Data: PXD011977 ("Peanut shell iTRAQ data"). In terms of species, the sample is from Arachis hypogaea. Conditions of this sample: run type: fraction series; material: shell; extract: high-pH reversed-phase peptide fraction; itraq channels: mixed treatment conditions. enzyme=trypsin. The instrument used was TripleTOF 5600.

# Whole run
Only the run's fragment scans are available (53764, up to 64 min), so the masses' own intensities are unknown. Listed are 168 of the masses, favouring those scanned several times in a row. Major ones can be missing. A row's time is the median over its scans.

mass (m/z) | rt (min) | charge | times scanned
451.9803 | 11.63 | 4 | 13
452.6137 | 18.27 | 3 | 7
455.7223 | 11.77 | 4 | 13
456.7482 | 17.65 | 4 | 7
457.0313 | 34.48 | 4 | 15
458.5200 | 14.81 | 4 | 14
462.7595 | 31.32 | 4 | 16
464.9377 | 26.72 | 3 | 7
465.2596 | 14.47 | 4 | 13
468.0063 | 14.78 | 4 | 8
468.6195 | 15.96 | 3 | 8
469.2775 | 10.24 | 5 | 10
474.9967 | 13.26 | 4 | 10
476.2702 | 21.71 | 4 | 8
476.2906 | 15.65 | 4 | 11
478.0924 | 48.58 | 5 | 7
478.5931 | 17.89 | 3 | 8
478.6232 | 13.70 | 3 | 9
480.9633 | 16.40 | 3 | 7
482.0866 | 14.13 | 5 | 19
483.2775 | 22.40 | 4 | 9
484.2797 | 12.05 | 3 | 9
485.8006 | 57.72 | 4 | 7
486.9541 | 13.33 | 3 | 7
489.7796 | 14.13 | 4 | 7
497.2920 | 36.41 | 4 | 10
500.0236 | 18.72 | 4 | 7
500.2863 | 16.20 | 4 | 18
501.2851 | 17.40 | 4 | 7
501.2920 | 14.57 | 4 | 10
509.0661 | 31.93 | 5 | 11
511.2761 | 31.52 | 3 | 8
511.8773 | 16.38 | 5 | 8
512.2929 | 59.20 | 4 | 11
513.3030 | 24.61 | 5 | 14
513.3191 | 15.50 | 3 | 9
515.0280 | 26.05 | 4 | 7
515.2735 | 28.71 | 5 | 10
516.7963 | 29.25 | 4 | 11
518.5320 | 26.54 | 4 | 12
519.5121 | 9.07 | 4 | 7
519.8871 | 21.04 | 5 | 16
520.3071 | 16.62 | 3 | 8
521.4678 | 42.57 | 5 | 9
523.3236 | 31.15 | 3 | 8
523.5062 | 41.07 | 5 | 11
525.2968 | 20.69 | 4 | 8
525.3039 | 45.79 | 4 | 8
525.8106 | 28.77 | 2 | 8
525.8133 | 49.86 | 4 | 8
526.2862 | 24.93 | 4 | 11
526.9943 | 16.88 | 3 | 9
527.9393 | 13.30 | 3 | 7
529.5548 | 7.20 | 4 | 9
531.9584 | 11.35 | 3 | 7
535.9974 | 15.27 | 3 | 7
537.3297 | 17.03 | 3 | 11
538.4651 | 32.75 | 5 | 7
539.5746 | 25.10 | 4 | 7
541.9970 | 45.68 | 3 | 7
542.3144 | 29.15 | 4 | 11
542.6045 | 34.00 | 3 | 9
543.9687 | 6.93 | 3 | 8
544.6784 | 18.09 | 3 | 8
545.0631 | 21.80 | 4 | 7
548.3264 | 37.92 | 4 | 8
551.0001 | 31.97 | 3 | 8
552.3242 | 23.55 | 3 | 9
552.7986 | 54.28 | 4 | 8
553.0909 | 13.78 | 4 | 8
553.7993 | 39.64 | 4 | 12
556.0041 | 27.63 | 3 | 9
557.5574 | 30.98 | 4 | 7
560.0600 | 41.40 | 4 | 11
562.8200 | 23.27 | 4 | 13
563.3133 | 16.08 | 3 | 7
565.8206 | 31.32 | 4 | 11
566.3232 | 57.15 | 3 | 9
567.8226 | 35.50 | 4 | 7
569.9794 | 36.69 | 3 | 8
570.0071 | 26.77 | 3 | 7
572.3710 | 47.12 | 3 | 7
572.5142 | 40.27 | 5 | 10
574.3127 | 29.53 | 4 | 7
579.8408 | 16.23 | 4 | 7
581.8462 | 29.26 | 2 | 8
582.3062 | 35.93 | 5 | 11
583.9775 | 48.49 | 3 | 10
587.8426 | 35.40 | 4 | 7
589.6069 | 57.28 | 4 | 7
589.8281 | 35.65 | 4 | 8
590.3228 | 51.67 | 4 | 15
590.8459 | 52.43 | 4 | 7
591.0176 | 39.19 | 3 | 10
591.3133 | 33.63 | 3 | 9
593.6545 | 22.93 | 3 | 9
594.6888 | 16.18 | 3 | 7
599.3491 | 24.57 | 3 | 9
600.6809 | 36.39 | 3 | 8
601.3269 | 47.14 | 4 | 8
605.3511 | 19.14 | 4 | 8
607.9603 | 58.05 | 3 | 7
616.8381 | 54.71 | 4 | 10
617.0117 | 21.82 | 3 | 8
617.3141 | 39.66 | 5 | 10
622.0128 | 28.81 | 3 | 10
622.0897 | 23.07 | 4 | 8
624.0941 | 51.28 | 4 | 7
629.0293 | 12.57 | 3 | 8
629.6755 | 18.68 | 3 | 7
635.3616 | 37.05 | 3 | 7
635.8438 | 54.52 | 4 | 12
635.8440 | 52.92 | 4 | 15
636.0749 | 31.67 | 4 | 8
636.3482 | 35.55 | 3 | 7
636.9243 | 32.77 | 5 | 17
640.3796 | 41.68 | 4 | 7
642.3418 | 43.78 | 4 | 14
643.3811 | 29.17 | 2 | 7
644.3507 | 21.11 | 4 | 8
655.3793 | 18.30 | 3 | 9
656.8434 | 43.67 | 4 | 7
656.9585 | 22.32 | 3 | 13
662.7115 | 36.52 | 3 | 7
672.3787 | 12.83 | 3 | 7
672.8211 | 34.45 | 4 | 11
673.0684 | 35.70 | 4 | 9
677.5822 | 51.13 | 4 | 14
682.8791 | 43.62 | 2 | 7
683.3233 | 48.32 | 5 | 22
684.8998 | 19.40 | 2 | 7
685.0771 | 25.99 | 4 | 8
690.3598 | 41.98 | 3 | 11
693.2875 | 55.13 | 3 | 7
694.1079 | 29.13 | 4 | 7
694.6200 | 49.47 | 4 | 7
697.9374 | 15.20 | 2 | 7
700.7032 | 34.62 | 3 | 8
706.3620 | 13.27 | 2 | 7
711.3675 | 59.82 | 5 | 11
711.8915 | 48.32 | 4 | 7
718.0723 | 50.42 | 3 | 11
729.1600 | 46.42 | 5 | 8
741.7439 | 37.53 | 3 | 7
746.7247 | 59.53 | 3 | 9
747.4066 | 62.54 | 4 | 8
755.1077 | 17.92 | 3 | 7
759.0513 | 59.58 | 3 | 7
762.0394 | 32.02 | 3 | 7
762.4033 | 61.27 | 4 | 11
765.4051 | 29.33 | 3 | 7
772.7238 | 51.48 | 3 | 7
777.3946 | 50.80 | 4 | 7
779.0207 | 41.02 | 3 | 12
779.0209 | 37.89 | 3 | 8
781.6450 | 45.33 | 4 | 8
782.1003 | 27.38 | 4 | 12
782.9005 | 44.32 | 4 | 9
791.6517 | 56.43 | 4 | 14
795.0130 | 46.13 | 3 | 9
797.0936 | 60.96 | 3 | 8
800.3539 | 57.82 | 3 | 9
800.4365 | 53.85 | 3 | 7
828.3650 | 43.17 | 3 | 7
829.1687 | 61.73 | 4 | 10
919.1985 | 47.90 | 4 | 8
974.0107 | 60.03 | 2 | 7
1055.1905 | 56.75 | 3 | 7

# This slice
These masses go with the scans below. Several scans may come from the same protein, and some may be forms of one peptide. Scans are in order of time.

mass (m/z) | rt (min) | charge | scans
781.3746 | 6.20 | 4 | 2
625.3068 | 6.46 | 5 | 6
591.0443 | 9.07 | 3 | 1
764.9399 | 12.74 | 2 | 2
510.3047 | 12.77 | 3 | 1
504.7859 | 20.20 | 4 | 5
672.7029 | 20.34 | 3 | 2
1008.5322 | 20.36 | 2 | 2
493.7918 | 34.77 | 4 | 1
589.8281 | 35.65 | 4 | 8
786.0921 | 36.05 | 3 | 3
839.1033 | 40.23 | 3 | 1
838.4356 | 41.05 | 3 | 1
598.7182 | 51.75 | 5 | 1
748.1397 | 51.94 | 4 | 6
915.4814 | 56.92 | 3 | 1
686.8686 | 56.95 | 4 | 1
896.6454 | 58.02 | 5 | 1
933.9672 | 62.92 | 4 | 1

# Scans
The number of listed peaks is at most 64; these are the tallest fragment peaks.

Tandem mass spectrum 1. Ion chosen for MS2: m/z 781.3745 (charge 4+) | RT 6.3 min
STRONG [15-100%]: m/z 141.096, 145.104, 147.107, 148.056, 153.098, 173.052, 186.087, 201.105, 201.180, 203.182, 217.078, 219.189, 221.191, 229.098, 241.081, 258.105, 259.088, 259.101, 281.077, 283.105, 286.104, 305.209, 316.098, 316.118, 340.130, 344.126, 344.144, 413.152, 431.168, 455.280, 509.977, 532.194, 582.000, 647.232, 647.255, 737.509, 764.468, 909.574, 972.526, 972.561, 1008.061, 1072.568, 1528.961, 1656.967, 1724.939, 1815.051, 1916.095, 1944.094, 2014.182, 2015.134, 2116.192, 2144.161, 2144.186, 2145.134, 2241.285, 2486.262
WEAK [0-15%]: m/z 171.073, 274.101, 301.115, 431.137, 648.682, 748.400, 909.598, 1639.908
Leading candidate: (+304.21)-K(+304.21)GDK(+304.21)ADESAEAEPMDSTN(+0.98)GQE
Probability correct: 0.55
Other candidates: (+304.21)-K(+304.21)GDK(+304.21)ADESAEAEPMDSTNGQE as its M+1 isotope (0.05); another sequence or form (0.40)
Deamidation and a 13C precursor both add about 1 Da.
Annotated peaks (best match): {"258.105": "y2-H2O", "259.088": "y2-NH3", "274.101": "int. TN(+0.98)G", "301.115": "int. N(+0.98)GQ", "316.118": "y3-NH3", "344.126": "int. PMD", "431.137": "y4-NH3", "455.280": "b3++", "509.977": "b6+++", "532.194": "y5-NH3", "582.000": "b8+++", "647.232": "int. PMDSTN(+0.98)", "737.509": "b1", "764.468": "b6++", "909.574": "b3", "972.526": "b10++", "1008.061": "b11++", "1072.568": "b12++", "1656.967": "b7", "1815.051": "b9", "1916.095": "a10", "1944.094": "b10", "2015.134": "b11", "2144.161": "b12"}

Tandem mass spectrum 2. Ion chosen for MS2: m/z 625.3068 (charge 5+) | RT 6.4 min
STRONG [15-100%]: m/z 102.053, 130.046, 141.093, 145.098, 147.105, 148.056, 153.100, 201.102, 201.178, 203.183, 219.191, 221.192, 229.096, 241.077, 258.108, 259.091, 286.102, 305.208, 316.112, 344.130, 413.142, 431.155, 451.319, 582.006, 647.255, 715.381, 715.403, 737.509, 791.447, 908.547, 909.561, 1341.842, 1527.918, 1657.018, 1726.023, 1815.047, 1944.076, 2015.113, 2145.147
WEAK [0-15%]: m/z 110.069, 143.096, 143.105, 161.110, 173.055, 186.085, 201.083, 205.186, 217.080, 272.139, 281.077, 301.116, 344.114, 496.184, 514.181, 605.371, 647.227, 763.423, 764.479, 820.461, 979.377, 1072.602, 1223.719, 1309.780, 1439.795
Leading candidate: (+304.21)-K(+304.21)GDK(+304.21)ADESAEAEPMDSTN(+0.98)GQE
Probability correct: 0.75
Other candidates: another sequence or form (0.25)
Annotated peaks: {"258.108": "y2-H2O", "259.091": "y2-NH3", "301.116": "int. N(+0.98)GQ", "316.112": "y3-NH3", "582.006": "b8+++", "715.381": "b12+++", "737.509": "b1", "764.479": "b6++", "820.461": "b7-NH3++", "909.561": "b3", "979.377": "y9", "1072.602": "b12++", "1341.842": "b4", "1527.918": "b6", "1726.023": "b8-H2O", "1815.047": "b9", "1944.076": "b10", "2015.113": "b11"}

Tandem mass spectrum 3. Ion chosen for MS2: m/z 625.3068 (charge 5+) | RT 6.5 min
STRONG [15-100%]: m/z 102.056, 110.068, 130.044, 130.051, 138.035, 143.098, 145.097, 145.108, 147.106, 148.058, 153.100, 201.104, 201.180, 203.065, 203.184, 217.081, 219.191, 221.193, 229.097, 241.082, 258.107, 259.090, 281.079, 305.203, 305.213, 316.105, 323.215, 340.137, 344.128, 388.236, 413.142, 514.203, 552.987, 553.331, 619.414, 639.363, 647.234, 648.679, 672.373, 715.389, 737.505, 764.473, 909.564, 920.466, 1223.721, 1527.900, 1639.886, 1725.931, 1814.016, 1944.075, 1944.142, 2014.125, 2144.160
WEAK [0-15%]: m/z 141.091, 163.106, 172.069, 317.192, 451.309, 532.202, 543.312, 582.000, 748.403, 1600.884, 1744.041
Leading candidate: (+304.21)-K(+304.21)GDK(+304.21)ADESAEAEPMDSTN(+0.98)GQE
Probability correct: 0.50
Other candidates: (+304.21)-K(+304.21)GDK(+304.21)ADESAEAEPMDSTNGQE as its M+1 isotope (0.30); another sequence or form (0.20)
Deamidation and a 13C precursor both add about 1 Da.
Annotated peaks (best match): {"102.056": "immonium E", "130.051": "y1-H2O", "148.058": "y1", "258.107": "y2-H2O", "259.090": "y2-NH3", "344.128": "int. PMD", "532.202": "int. PMDST", "552.987": "b7+++", "582.000": "b8+++", "647.234": "int. PMDSTN(+0.98)", "672.373": "b11+++", "715.389": "b12+++", "737.505": "b1", "764.473": "b6++", "909.564": "b3", "1527.900": "b6", "1944.075": "b10", "2144.160": "b12"}

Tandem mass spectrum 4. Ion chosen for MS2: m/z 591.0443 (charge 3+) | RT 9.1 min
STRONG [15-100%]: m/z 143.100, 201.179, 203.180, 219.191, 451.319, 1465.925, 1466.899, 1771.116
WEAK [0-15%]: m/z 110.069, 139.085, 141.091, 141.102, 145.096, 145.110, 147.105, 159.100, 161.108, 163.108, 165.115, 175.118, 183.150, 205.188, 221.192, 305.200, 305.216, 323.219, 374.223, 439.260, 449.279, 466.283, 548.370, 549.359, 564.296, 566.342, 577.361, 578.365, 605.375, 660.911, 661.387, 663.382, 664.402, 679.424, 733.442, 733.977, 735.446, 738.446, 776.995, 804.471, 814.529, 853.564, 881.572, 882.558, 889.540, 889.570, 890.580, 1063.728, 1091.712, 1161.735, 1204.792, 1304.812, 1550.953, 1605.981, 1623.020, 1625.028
Leading candidate: (+304.21)-SGK(+304.21)PLLDK(+304.21) as its M+1 isotope
Probability correct: 0.50
Other candidates: another sequence or form (0.50)
Annotated peaks: {"305.216": "intact tag", "451.319": "y1", "566.342": "y2", "679.424": "y3", "853.564": "a3", "881.572": "b3", "889.570": "y5", "890.580": "y5 iso1", "1091.712": "b5", "1204.792": "b6"}

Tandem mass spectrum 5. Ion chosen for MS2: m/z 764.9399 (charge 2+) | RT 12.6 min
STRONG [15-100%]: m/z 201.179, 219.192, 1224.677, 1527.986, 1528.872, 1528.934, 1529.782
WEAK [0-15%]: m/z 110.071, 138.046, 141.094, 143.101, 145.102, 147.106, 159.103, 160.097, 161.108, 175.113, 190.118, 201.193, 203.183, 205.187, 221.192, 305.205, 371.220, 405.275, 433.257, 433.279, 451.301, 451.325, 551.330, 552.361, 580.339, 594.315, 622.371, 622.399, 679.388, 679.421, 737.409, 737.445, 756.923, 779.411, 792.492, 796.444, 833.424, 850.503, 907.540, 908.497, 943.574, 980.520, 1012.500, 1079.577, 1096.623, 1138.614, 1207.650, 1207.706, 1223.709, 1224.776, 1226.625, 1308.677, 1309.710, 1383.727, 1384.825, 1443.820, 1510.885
Leading candidate: (+304.21)-QFVIDGNK(+304.21)
Probability correct: 0.90
Annotated peaks: {"405.275": "a1", "433.279": "b1", "451.325": "y1", "580.339": "b2", "622.371": "y3", "679.421": "b3", "737.409": "y4", "792.492": "b4", "850.503": "y5", "1096.623": "y7"}

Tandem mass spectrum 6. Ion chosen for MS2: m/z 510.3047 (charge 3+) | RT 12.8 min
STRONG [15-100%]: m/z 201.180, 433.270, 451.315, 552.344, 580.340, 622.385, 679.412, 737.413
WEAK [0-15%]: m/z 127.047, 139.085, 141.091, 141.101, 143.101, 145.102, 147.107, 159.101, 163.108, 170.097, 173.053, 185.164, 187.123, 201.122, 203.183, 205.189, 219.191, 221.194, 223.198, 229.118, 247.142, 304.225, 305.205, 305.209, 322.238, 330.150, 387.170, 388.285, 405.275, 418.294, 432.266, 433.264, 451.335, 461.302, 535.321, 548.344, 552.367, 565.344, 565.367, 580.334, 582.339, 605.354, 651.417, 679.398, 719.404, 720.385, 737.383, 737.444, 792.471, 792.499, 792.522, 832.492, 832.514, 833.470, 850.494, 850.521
Same neutral mass as scan 5, at another charge and at about the same time. The peaks in common include scan 5's b1, b2, b3, b4, y1, y3, y4 and y5.
Leading candidate: (+304.21)-QFVIDGNK(+304.21)
Probability correct: 0.99
Annotated peaks: {"229.118": "int. ID", "405.275": "a1", "433.270": "b1", "451.315": "y1", "548.344": "y2-NH3", "552.344": "a2", "565.367": "y2", "580.340": "b2", "605.354": "y3-NH3", "622.385": "y3", "651.417": "a3", "679.412": "b3", "719.404": "y4-H2O", "720.385": "y4-NH3", "737.413": "y4", "792.499": "b4", "832.492": "y5-H2O", "833.470": "y5-NH3", "850.494": "y5"}

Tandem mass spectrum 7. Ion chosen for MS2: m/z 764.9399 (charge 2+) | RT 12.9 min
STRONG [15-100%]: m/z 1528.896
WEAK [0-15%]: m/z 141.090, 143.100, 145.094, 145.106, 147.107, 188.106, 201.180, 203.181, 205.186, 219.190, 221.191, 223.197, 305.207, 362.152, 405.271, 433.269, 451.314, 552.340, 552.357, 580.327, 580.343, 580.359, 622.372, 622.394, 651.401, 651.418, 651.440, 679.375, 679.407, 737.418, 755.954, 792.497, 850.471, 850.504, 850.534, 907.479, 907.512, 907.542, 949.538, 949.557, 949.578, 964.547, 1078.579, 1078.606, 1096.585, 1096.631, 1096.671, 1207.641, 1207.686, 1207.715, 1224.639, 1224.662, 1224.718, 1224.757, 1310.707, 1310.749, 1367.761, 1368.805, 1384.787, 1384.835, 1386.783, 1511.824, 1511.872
The same precursor as scan 5 and at about the same time. Shared peaks include that scan's b2, b3, b4, y1, y3, y4, y5 and y7.
Leading candidate: (+304.21)-QFVIDGNK(+304.21)
Probability correct: 0.99
Annotated peaks: {"405.271": "a1", "433.269": "b1", "451.314": "y1", "552.340": "a2", "580.343": "b2", "622.372": "y3", "651.418": "a3", "679.407": "b3", "737.418": "y4", "755.954": "precursor-H2O++", "792.497": "b4", "850.504": "y5", "907.512": "b5", "949.557": "y6", "964.547": "b6", "1078.579": "b7", "1078.606": "y7-H2O", "1096.631": "y7", "1528.896": "precursor"}

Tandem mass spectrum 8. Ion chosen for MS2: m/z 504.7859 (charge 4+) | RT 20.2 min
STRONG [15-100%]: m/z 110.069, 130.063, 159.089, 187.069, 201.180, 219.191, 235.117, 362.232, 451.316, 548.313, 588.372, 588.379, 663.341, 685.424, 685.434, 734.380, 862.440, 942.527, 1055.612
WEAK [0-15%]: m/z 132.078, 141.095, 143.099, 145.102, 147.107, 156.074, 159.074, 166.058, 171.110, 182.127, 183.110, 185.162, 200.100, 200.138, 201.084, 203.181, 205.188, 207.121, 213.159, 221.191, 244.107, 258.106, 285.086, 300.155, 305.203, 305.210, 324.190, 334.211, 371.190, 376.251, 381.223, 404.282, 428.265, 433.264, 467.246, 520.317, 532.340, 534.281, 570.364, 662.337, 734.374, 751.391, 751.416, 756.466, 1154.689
Leading candidate: (+304.21)-GWDAQVLGEAPHK(+304.21)
Probability correct: 0.99
Annotated peaks: {"110.069": "immonium H", "159.089": "immonium W", "213.159": "int. VL", "235.117": "int. PH", "258.106": "int. GEA", "300.155": "int. LGE", "362.232": "b1", "371.190": "int. LGEA", "451.316": "y1", "520.317": "a2", "548.313": "b2", "570.364": "y2-H2O", "588.379": "y2", "663.341": "b3", "685.434": "y3", "734.380": "b4", "756.466": "y4", "862.440": "b5", "942.527": "y6", "1055.612": "y7", "1154.689": "y8"}

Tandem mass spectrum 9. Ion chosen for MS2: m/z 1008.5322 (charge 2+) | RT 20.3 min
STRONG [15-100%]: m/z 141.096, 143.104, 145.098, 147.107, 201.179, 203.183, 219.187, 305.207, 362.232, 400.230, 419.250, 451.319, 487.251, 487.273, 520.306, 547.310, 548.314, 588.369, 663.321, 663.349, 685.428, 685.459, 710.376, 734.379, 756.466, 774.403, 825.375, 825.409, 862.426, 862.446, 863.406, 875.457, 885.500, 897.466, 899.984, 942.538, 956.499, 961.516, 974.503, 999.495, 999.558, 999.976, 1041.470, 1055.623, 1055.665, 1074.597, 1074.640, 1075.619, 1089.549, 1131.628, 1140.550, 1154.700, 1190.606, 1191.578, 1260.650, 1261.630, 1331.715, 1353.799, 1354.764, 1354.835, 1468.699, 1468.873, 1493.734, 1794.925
The same neutral mass as scan 8, at another charge and at about the same time. Shared peaks include scan 8's b5, y1, y2, y3, y4, y6, y7 and y8.
Leading candidate: (+304.21)-GWDAQVLGEAPHK(+304.21)
Probability correct: 0.99
Annotated peaks: {"362.232": "b1", "451.319": "y1", "548.314": "b2", "588.369": "y2", "663.349": "b3", "685.428": "y3", "734.379": "b4", "756.466": "y4", "774.403": "b12-H2O++", "862.426": "b5", "885.500": "y5", "942.538": "y6", "961.516": "b6", "999.558": "precursor-H2O++", "1055.623": "y7", "1074.597": "b7", "1131.628": "b8", "1154.700": "y8", "1260.650": "b9", "1331.715": "b10", "1353.799": "y10"}
Probably mixed in: (+304.21)-NQYDTDVTTWSPAGR/2 at m/z 1007.97, with y4 400.230, b3 710.376, b4 825.409, y9 974.503, b7 1140.550

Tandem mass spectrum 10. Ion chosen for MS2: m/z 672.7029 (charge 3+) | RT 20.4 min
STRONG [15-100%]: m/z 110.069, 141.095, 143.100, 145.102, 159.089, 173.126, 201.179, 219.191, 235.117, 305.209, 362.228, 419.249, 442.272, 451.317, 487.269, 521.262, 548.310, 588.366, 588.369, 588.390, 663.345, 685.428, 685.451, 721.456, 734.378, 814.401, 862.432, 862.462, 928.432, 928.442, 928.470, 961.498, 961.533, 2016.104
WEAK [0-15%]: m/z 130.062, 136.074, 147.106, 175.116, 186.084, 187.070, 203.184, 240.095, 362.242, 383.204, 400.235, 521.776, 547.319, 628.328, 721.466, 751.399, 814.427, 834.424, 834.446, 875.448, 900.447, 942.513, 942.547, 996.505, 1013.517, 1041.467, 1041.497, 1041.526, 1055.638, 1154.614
The same neutral mass as scan 8, in a different charge state and at about the same time. The peaks in common include scan 8's b2, b3, b4, b5, y1, y2, y3 and y6.
Leading candidate: (+304.21)-GWDAQVLGEAPHK(+304.21)
Probability correct: 0.99
Annotated peaks: {"110.069": "immonium H", "159.089": "immonium W", "305.209": "intact tag", "362.228": "b1", "451.317": "y1", "548.310": "b2", "588.369": "y2", "663.345": "b3", "685.428": "y3", "734.378": "b4", "862.432": "b5", "942.547": "y6", "961.498": "b6", "2016.104": "precursor"}

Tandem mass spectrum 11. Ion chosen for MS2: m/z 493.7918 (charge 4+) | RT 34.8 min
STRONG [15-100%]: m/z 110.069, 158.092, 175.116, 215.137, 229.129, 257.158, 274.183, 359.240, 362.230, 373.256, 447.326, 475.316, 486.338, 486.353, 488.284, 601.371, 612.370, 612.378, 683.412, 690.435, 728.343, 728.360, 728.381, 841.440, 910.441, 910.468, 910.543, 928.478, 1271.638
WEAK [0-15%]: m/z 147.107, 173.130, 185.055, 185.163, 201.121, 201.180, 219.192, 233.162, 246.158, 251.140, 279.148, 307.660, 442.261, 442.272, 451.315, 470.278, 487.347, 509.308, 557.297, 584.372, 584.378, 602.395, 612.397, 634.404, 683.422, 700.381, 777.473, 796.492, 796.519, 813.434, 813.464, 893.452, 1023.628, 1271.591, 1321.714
Leading candidate: (+304.21)-GLHAINLGDSGFIVVR
Probability correct: 0.99
Annotated peaks: {"110.069": "immonium H", "158.092": "y1-NH3", "175.116": "y1", "257.158": "y2-NH3", "274.183": "y2", "362.230": "b1", "373.256": "y3", "447.326": "a2", "475.316": "b2", "486.338": "y4", "584.378": "a3", "612.378": "b3", "683.412": "b4", "690.435": "y6", "777.473": "y7", "796.492": "b5", "910.543": "b6", "1023.628": "b7", "1321.714": "b11-H2O"}

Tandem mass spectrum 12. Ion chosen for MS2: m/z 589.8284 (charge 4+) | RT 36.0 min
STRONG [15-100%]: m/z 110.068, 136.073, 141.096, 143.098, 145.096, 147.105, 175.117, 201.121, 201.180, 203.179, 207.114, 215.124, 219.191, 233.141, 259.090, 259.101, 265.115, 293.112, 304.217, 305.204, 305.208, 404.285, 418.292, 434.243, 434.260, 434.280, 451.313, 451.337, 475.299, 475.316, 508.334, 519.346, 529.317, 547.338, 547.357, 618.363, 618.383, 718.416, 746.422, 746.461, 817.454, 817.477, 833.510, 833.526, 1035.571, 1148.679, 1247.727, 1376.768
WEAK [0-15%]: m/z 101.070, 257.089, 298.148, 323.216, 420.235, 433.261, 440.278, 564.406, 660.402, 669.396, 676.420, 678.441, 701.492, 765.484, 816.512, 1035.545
Leading candidate: (+304.21)-ELAQAYEVLSDPEK(+304.21)R
Probability correct: 0.99
Annotated peaks: {"101.070": "immonium Q", "136.073": "immonium Y", "175.117": "y1", "304.217": "y2++", "434.260": "b1", "519.346": "a2", "547.338": "b2", "618.383": "b3", "746.422": "b4", "817.477": "b5", "833.510": "y4", "1035.571": "y6", "1148.679": "y7", "1247.727": "y8", "1376.768": "y9"}

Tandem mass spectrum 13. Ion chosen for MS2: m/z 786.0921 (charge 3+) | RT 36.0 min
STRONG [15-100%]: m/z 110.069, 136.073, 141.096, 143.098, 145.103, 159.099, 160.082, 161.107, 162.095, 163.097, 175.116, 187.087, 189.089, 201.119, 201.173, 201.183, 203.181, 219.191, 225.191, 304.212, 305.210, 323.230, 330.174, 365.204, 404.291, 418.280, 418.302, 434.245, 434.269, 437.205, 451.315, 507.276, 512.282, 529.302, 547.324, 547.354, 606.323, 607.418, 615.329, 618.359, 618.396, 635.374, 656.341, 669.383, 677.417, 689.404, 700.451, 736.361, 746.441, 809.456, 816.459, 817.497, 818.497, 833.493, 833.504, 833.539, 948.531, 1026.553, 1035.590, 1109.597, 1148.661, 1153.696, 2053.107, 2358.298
The same neutral mass as scan 12, at another charge and at about the same time. Recurring here: that scan's y1, y2++, y4, y6 and y7.
Leading candidate: (+304.21)-ELAQAYEVLSDPEK(+304.21)R
Probability correct: 0.99
Annotated peaks: {"136.073": "immonium Y", "175.116": "y1", "304.212": "y2++", "305.210": "intact tag", "607.418": "y2", "746.441": "b4", "833.504": "y4", "948.531": "y5", "1035.590": "y6", "1109.597": "b7", "1148.661": "y7"}

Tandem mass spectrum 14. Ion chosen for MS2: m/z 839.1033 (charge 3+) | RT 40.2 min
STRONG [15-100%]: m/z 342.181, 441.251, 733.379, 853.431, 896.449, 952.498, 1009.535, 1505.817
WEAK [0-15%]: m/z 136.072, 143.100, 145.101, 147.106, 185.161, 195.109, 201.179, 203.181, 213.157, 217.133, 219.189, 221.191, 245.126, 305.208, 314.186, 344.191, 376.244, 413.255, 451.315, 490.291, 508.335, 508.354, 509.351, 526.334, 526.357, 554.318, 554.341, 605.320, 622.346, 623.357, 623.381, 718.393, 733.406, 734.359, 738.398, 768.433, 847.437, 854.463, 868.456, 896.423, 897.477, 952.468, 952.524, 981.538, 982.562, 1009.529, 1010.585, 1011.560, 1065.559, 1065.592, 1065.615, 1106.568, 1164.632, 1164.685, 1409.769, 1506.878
Leading candidate: (+304.21)-ANDQYLPPFVIVDDN(+0.98)GK(+304.21) as its M+1 isotope
Probability correct: 0.90
Annotated peaks: {"342.181": "int. PPF", "376.244": "b1", "441.251": "int. PPFV", "451.315": "y1", "490.291": "b2", "508.335": "y2", "605.320": "b3", "623.357": "y3", "733.379": "b4", "738.398": "y4", "853.431": "y5", "896.449": "b5", "952.498": "y6", "1009.529": "b6", "1065.559": "y7", "1106.568": "b7", "1164.632": "y8", "1505.817": "y11"}

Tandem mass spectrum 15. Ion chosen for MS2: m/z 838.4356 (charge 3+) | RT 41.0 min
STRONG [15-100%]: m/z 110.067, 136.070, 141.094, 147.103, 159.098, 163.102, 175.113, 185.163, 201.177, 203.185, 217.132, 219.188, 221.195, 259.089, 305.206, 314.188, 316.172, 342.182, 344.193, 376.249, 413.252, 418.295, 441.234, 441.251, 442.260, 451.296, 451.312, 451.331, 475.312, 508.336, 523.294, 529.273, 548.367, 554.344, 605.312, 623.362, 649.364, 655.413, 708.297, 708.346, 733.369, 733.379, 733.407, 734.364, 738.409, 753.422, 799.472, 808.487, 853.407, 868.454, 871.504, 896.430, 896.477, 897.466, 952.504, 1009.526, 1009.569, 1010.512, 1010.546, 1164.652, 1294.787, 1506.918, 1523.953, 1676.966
Leading candidate: (+304.21)-ANDQYLPPFVIVDDNGK(+304.21)
Probability correct: 0.90
Annotated peaks: {"376.249": "b1", "451.312": "y1", "508.336": "y2", "605.312": "b3", "733.379": "b4", "896.430": "b5", "1009.526": "b6"}

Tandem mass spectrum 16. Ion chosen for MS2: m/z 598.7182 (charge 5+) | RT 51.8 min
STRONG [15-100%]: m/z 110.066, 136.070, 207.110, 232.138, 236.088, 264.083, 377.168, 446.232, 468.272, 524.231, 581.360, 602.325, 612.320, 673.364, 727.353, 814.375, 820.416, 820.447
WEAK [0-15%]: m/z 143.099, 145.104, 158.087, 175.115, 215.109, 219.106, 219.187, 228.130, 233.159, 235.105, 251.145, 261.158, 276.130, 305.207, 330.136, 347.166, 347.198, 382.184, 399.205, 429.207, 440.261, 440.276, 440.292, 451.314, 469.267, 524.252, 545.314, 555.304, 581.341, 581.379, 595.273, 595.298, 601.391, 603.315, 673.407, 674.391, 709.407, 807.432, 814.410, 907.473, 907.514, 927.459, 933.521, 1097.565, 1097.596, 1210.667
Leading candidate: (+304.21)-YIQESFAN(+0.98)GTLHLIGLLSDGGVHSR
Probability correct: 0.50
Other candidates: (+304.21)-YIQESFANGTLHLIGLLSDGGVHSR as its M+1 isotope (0.40)
Deamidation and a 13C precursor both add about 1 Da.
Annotated peaks (best match): {"382.184": "y3-NH3", "399.205": "y3", "440.276": "a1", "468.272": "b1", "555.304": "y5", "581.360": "b2", "595.298": "y6-NH3", "612.320": "y6", "709.407": "b3", "727.353": "y7", "814.375": "y8", "820.447": "b4-H2O", "907.473": "b5-H2O", "927.459": "y9", "1097.565": "y11", "1210.667": "y12"}

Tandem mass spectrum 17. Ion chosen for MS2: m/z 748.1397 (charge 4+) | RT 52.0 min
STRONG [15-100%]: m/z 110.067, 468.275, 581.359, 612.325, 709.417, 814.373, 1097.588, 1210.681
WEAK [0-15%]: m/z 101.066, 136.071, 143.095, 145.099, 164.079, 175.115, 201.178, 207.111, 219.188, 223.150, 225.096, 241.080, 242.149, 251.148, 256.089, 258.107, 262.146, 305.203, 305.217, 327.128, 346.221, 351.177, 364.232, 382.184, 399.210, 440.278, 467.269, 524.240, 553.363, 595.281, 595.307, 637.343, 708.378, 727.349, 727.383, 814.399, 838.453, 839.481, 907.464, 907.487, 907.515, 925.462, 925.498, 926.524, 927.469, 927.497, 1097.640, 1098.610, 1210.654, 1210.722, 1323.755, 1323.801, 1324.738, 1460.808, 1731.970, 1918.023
Leading candidate: (+304.21)-YIQESFAN(+0.98)GTLHLIGLLSDGGVHSR
Probability correct: 0.80
Other candidates: (+304.21)-YIQESFANGTLHLIGLLSDGGVHSR as its M+1 isotope (0.10)
Deamidation and a 13C precursor both add about 1 Da.
Annotated peaks (best match): {"242.149": "int. IQ", "258.107": "int. QE", "262.146": "y2", "351.177": "int. GGVH", "364.232": "int. LHL", "382.184": "y3-NH3", "399.210": "y3", "440.278": "a1", "468.275": "b1", "553.363": "a2", "581.359": "b2", "612.325": "y6", "709.417": "b3", "727.349": "y7", "814.373": "y8", "838.453": "b4", "907.487": "b5-H2O", "925.498": "b5", "927.469": "y9", "1097.588": "y11", "1210.654": "y12", "1323.755": "y13", "1460.808": "y14", "1731.970": "y17", "1918.023": "y19"}

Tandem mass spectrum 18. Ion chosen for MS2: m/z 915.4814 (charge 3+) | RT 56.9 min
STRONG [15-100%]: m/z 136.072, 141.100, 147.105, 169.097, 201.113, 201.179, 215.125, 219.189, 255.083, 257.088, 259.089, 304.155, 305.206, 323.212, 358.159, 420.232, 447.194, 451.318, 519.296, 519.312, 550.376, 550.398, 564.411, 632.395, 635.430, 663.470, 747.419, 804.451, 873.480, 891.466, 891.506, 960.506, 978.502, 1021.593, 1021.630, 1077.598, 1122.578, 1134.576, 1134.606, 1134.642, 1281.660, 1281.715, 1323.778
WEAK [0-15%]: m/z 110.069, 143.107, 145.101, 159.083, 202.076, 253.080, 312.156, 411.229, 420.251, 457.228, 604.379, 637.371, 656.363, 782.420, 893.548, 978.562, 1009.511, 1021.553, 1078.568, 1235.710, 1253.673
Leading candidate: (+304.21)-DVLDGSSVGFVETLENDLVK(+304.21)
Probability correct: 0.99
Annotated peaks: {"420.232": "b1", "451.318": "y1", "519.312": "b2", "550.376": "y2", "632.395": "b3", "663.470": "y3", "747.419": "b4", "804.451": "b5", "891.466": "b6", "960.506": "b7-H2O", "978.502": "b7", "1021.593": "y6", "1134.606": "b9", "1235.710": "y8", "1253.673": "a10", "1281.660": "b10"}

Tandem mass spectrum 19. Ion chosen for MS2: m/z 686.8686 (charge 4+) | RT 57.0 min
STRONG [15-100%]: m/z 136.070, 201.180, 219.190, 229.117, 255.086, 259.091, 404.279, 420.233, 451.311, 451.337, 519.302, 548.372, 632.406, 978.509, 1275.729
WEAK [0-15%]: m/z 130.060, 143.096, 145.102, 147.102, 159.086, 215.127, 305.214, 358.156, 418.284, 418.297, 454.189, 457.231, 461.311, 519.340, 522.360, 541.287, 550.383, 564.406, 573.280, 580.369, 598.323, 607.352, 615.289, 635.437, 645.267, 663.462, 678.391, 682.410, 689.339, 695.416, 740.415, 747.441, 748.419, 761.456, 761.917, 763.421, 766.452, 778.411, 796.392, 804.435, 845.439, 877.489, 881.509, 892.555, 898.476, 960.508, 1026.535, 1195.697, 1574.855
Same neutral mass as scan 18, in a different charge state and at about the same time. Recurring here: scan 18's b1, b2, b5, b7, y1, y2 and y3.
Leading candidate: (+304.21)-DVLDGSSVGFVETLENDLVK(+304.21)
Probability correct: 0.90
Annotated peaks: {"420.233": "b1", "451.311": "y1", "519.302": "b2", "550.383": "y2", "663.462": "y3", "761.456": "y4-NH3", "804.435": "b5", "892.555": "y5", "960.508": "b7-H2O", "978.509": "b7"}

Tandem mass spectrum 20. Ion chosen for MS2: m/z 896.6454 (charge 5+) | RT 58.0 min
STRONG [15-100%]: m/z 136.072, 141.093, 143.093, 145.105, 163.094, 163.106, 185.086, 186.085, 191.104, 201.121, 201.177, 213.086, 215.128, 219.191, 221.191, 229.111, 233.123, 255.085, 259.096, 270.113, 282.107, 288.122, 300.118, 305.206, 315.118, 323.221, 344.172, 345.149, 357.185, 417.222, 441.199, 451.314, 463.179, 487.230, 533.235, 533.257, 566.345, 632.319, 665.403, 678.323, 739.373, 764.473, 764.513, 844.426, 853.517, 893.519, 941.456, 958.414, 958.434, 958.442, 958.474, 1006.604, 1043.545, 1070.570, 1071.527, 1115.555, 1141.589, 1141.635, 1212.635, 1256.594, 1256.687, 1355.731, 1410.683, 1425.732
Leading candidate: FRNDVPDGGLANVAATVMNLHGFVAPSDYETTLIEVVDK(+304.21)
Probability correct: 0.90
Annotated peaks: {"282.107": "int. PSD-H2O", "300.118": "int. PSD", "451.314": "y1", "463.179": "int. PSDY", "533.257": "b4", "566.345": "y2", "632.319": "b5", "665.403": "y3", "764.473": "y4", "893.519": "y5", "958.434": "b9", "1006.604": "y6", "1071.527": "b10", "1212.635": "y19++", "1256.594": "b12"}

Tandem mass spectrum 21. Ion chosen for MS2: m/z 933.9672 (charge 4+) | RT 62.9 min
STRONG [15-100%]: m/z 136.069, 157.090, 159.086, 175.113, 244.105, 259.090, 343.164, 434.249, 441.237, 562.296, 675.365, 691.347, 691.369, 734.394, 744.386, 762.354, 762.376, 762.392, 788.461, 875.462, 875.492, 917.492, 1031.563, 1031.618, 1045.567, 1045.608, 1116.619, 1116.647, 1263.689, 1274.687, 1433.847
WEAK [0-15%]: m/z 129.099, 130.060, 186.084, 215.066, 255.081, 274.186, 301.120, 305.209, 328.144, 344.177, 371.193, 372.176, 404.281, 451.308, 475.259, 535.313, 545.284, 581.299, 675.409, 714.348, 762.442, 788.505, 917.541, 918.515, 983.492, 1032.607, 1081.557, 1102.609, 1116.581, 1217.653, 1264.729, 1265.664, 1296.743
Leading candidate: (+304.21)-EEQAIGVADGVGGWADVGVNAGLFAQELISNSVR
Probability correct: 0.90
Annotated peaks: {"274.186": "y2", "371.193": "int. QEL", "434.249": "b1", "475.259": "y4", "535.313": "a2", "545.284": "b2-H2O", "562.296": "y5", "675.365": "y6", "691.347": "b3", "734.394": "a4", "744.386": "b4-H2O", "762.392": "b4", "788.461": "y7", "875.492": "b5", "917.492": "y8", "1031.563": "b7", "1045.567": "y9", "1102.609": "b8", "1116.619": "y10", "1217.653": "b9", "1263.689": "y11"}

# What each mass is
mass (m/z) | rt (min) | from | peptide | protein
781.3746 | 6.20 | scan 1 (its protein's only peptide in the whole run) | (+304.21)-K(+304.21)GDK(+304.21)ADESAEAEPMDSTN(+0.98)GQE (uncertain) | ERBB-3 BINDING PROTEIN 1 (A0A444ZJQ9), if the peptide is right (rests on one peptide)
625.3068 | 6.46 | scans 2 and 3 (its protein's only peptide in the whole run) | (+304.21)-K(+304.21)GDK(+304.21)ADESAEAEPMDSTN(+0.98)GQE (uncertain) | ERBB-3 BINDING PROTEIN 1 (A0A444ZJQ9), if the peptide is right (rests on one peptide)
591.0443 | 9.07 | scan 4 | (+304.21)-SGK(+304.21)PLLDK(+304.21) as its M+1 isotope (uncertain) | 2,3-bisphosphoglycerate-independent phosphoglycerate mutase (A0A445DE35), if the peptide is right
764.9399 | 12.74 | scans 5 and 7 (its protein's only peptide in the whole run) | (+304.21)-QFVIDGNK(+304.21) | ERBB-3 BINDING PROTEIN 1 (A0A444ZJQ9) (rests on one peptide)
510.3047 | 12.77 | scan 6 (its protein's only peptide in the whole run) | (+304.21)-QFVIDGNK(+304.21) | ERBB-3 BINDING PROTEIN 1 (A0A444ZJQ9) (rests on one peptide)
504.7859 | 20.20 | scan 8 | (+304.21)-GWDAQVLGEAPHK(+304.21) | 2,3-bisphosphoglycerate-independent phosphoglycerate mutase (A0A445DE35)
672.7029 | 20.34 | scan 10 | (+304.21)-GWDAQVLGEAPHK(+304.21) | 2,3-bisphosphoglycerate-independent phosphoglycerate mutase (A0A445DE35)
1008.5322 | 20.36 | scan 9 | (+304.21)-GWDAQVLGEAPHK(+304.21) | 2,3-bisphosphoglycerate-independent phosphoglycerate mutase (A0A445DE35)
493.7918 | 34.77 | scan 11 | (+304.21)-GLHAINLGDSGFIVVR | Protein phosphatase (A0A444Z9R9)
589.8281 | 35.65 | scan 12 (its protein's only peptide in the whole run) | (+304.21)-ELAQAYEVLSDPEK(+304.21)R | a variant or close relative of Uncharacterized protein (A0A445EH67) (rests on one peptide)
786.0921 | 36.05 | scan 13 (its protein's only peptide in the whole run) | (+304.21)-ELAQAYEVLSDPEK(+304.21)R | a variant or close relative of Uncharacterized protein (A0A445EH67) (rests on one peptide)
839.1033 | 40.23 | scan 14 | (+304.21)-ANDQYLPPFVIVDDN(+0.98)GK(+304.21) as its M+1 isotope | 2,3-bisphosphoglycerate-independent phosphoglycerate mutase (A0A445DE35)
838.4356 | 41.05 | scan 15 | (+304.21)-ANDQYLPPFVIVDDNGK(+304.21) | 2,3-bisphosphoglycerate-independent phosphoglycerate mutase (A0A445DE35)
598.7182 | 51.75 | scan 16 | (+304.21)-YIQESFAN(+0.98)GTLHLIGLLSDGGVHSR (uncertain) | 2,3-bisphosphoglycerate-independent phosphoglycerate mutase (A0A445DE35)
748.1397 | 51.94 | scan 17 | (+304.21)-YIQESFAN(+0.98)GTLHLIGLLSDGGVHSR (uncertain) | 2,3-bisphosphoglycerate-independent phosphoglycerate mutase (A0A445DE35)
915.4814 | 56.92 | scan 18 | (+304.21)-DVLDGSSVGFVETLENDLVK(+304.21) | a variant or close relative of 2,3-bisphosphoglycerate-independent phosphoglycerate mutase (A0A445DE35)
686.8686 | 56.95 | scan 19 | (+304.21)-DVLDGSSVGFVETLENDLVK(+304.21) | a variant or close relative of 2,3-bisphosphoglycerate-independent phosphoglycerate mutase (A0A445DE35)
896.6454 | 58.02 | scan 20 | FRNDVPDGGLANVAATVMNLHGFVAPSDYETTLIEVVDK(+304.21) | 2,3-bisphosphoglycerate-independent phosphoglycerate mutase (A0A445DE35)
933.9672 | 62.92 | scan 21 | (+304.21)-EEQAIGVADGVGGWADVGVNAGLFAQELISNSVR | Protein phosphatase (A0A444Z9R9)

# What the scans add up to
- Scans 8, 9, 10, 14, 15, 16, 17, 18, 19 and 20: 5 peptides of 2,3-bisphosphoglycerate-independent phosphoglycerate mutase (Ahy_A04g018609, A0A445DE35) or of its close relatives. Scan 4 may belong here too.
- Scans 11 and 21: 2 peptides of Protein phosphatase (Ahy_B05g079402, A0A444Z9R9). These scans cover residues 208-241 and 281-296 of its 428 residues.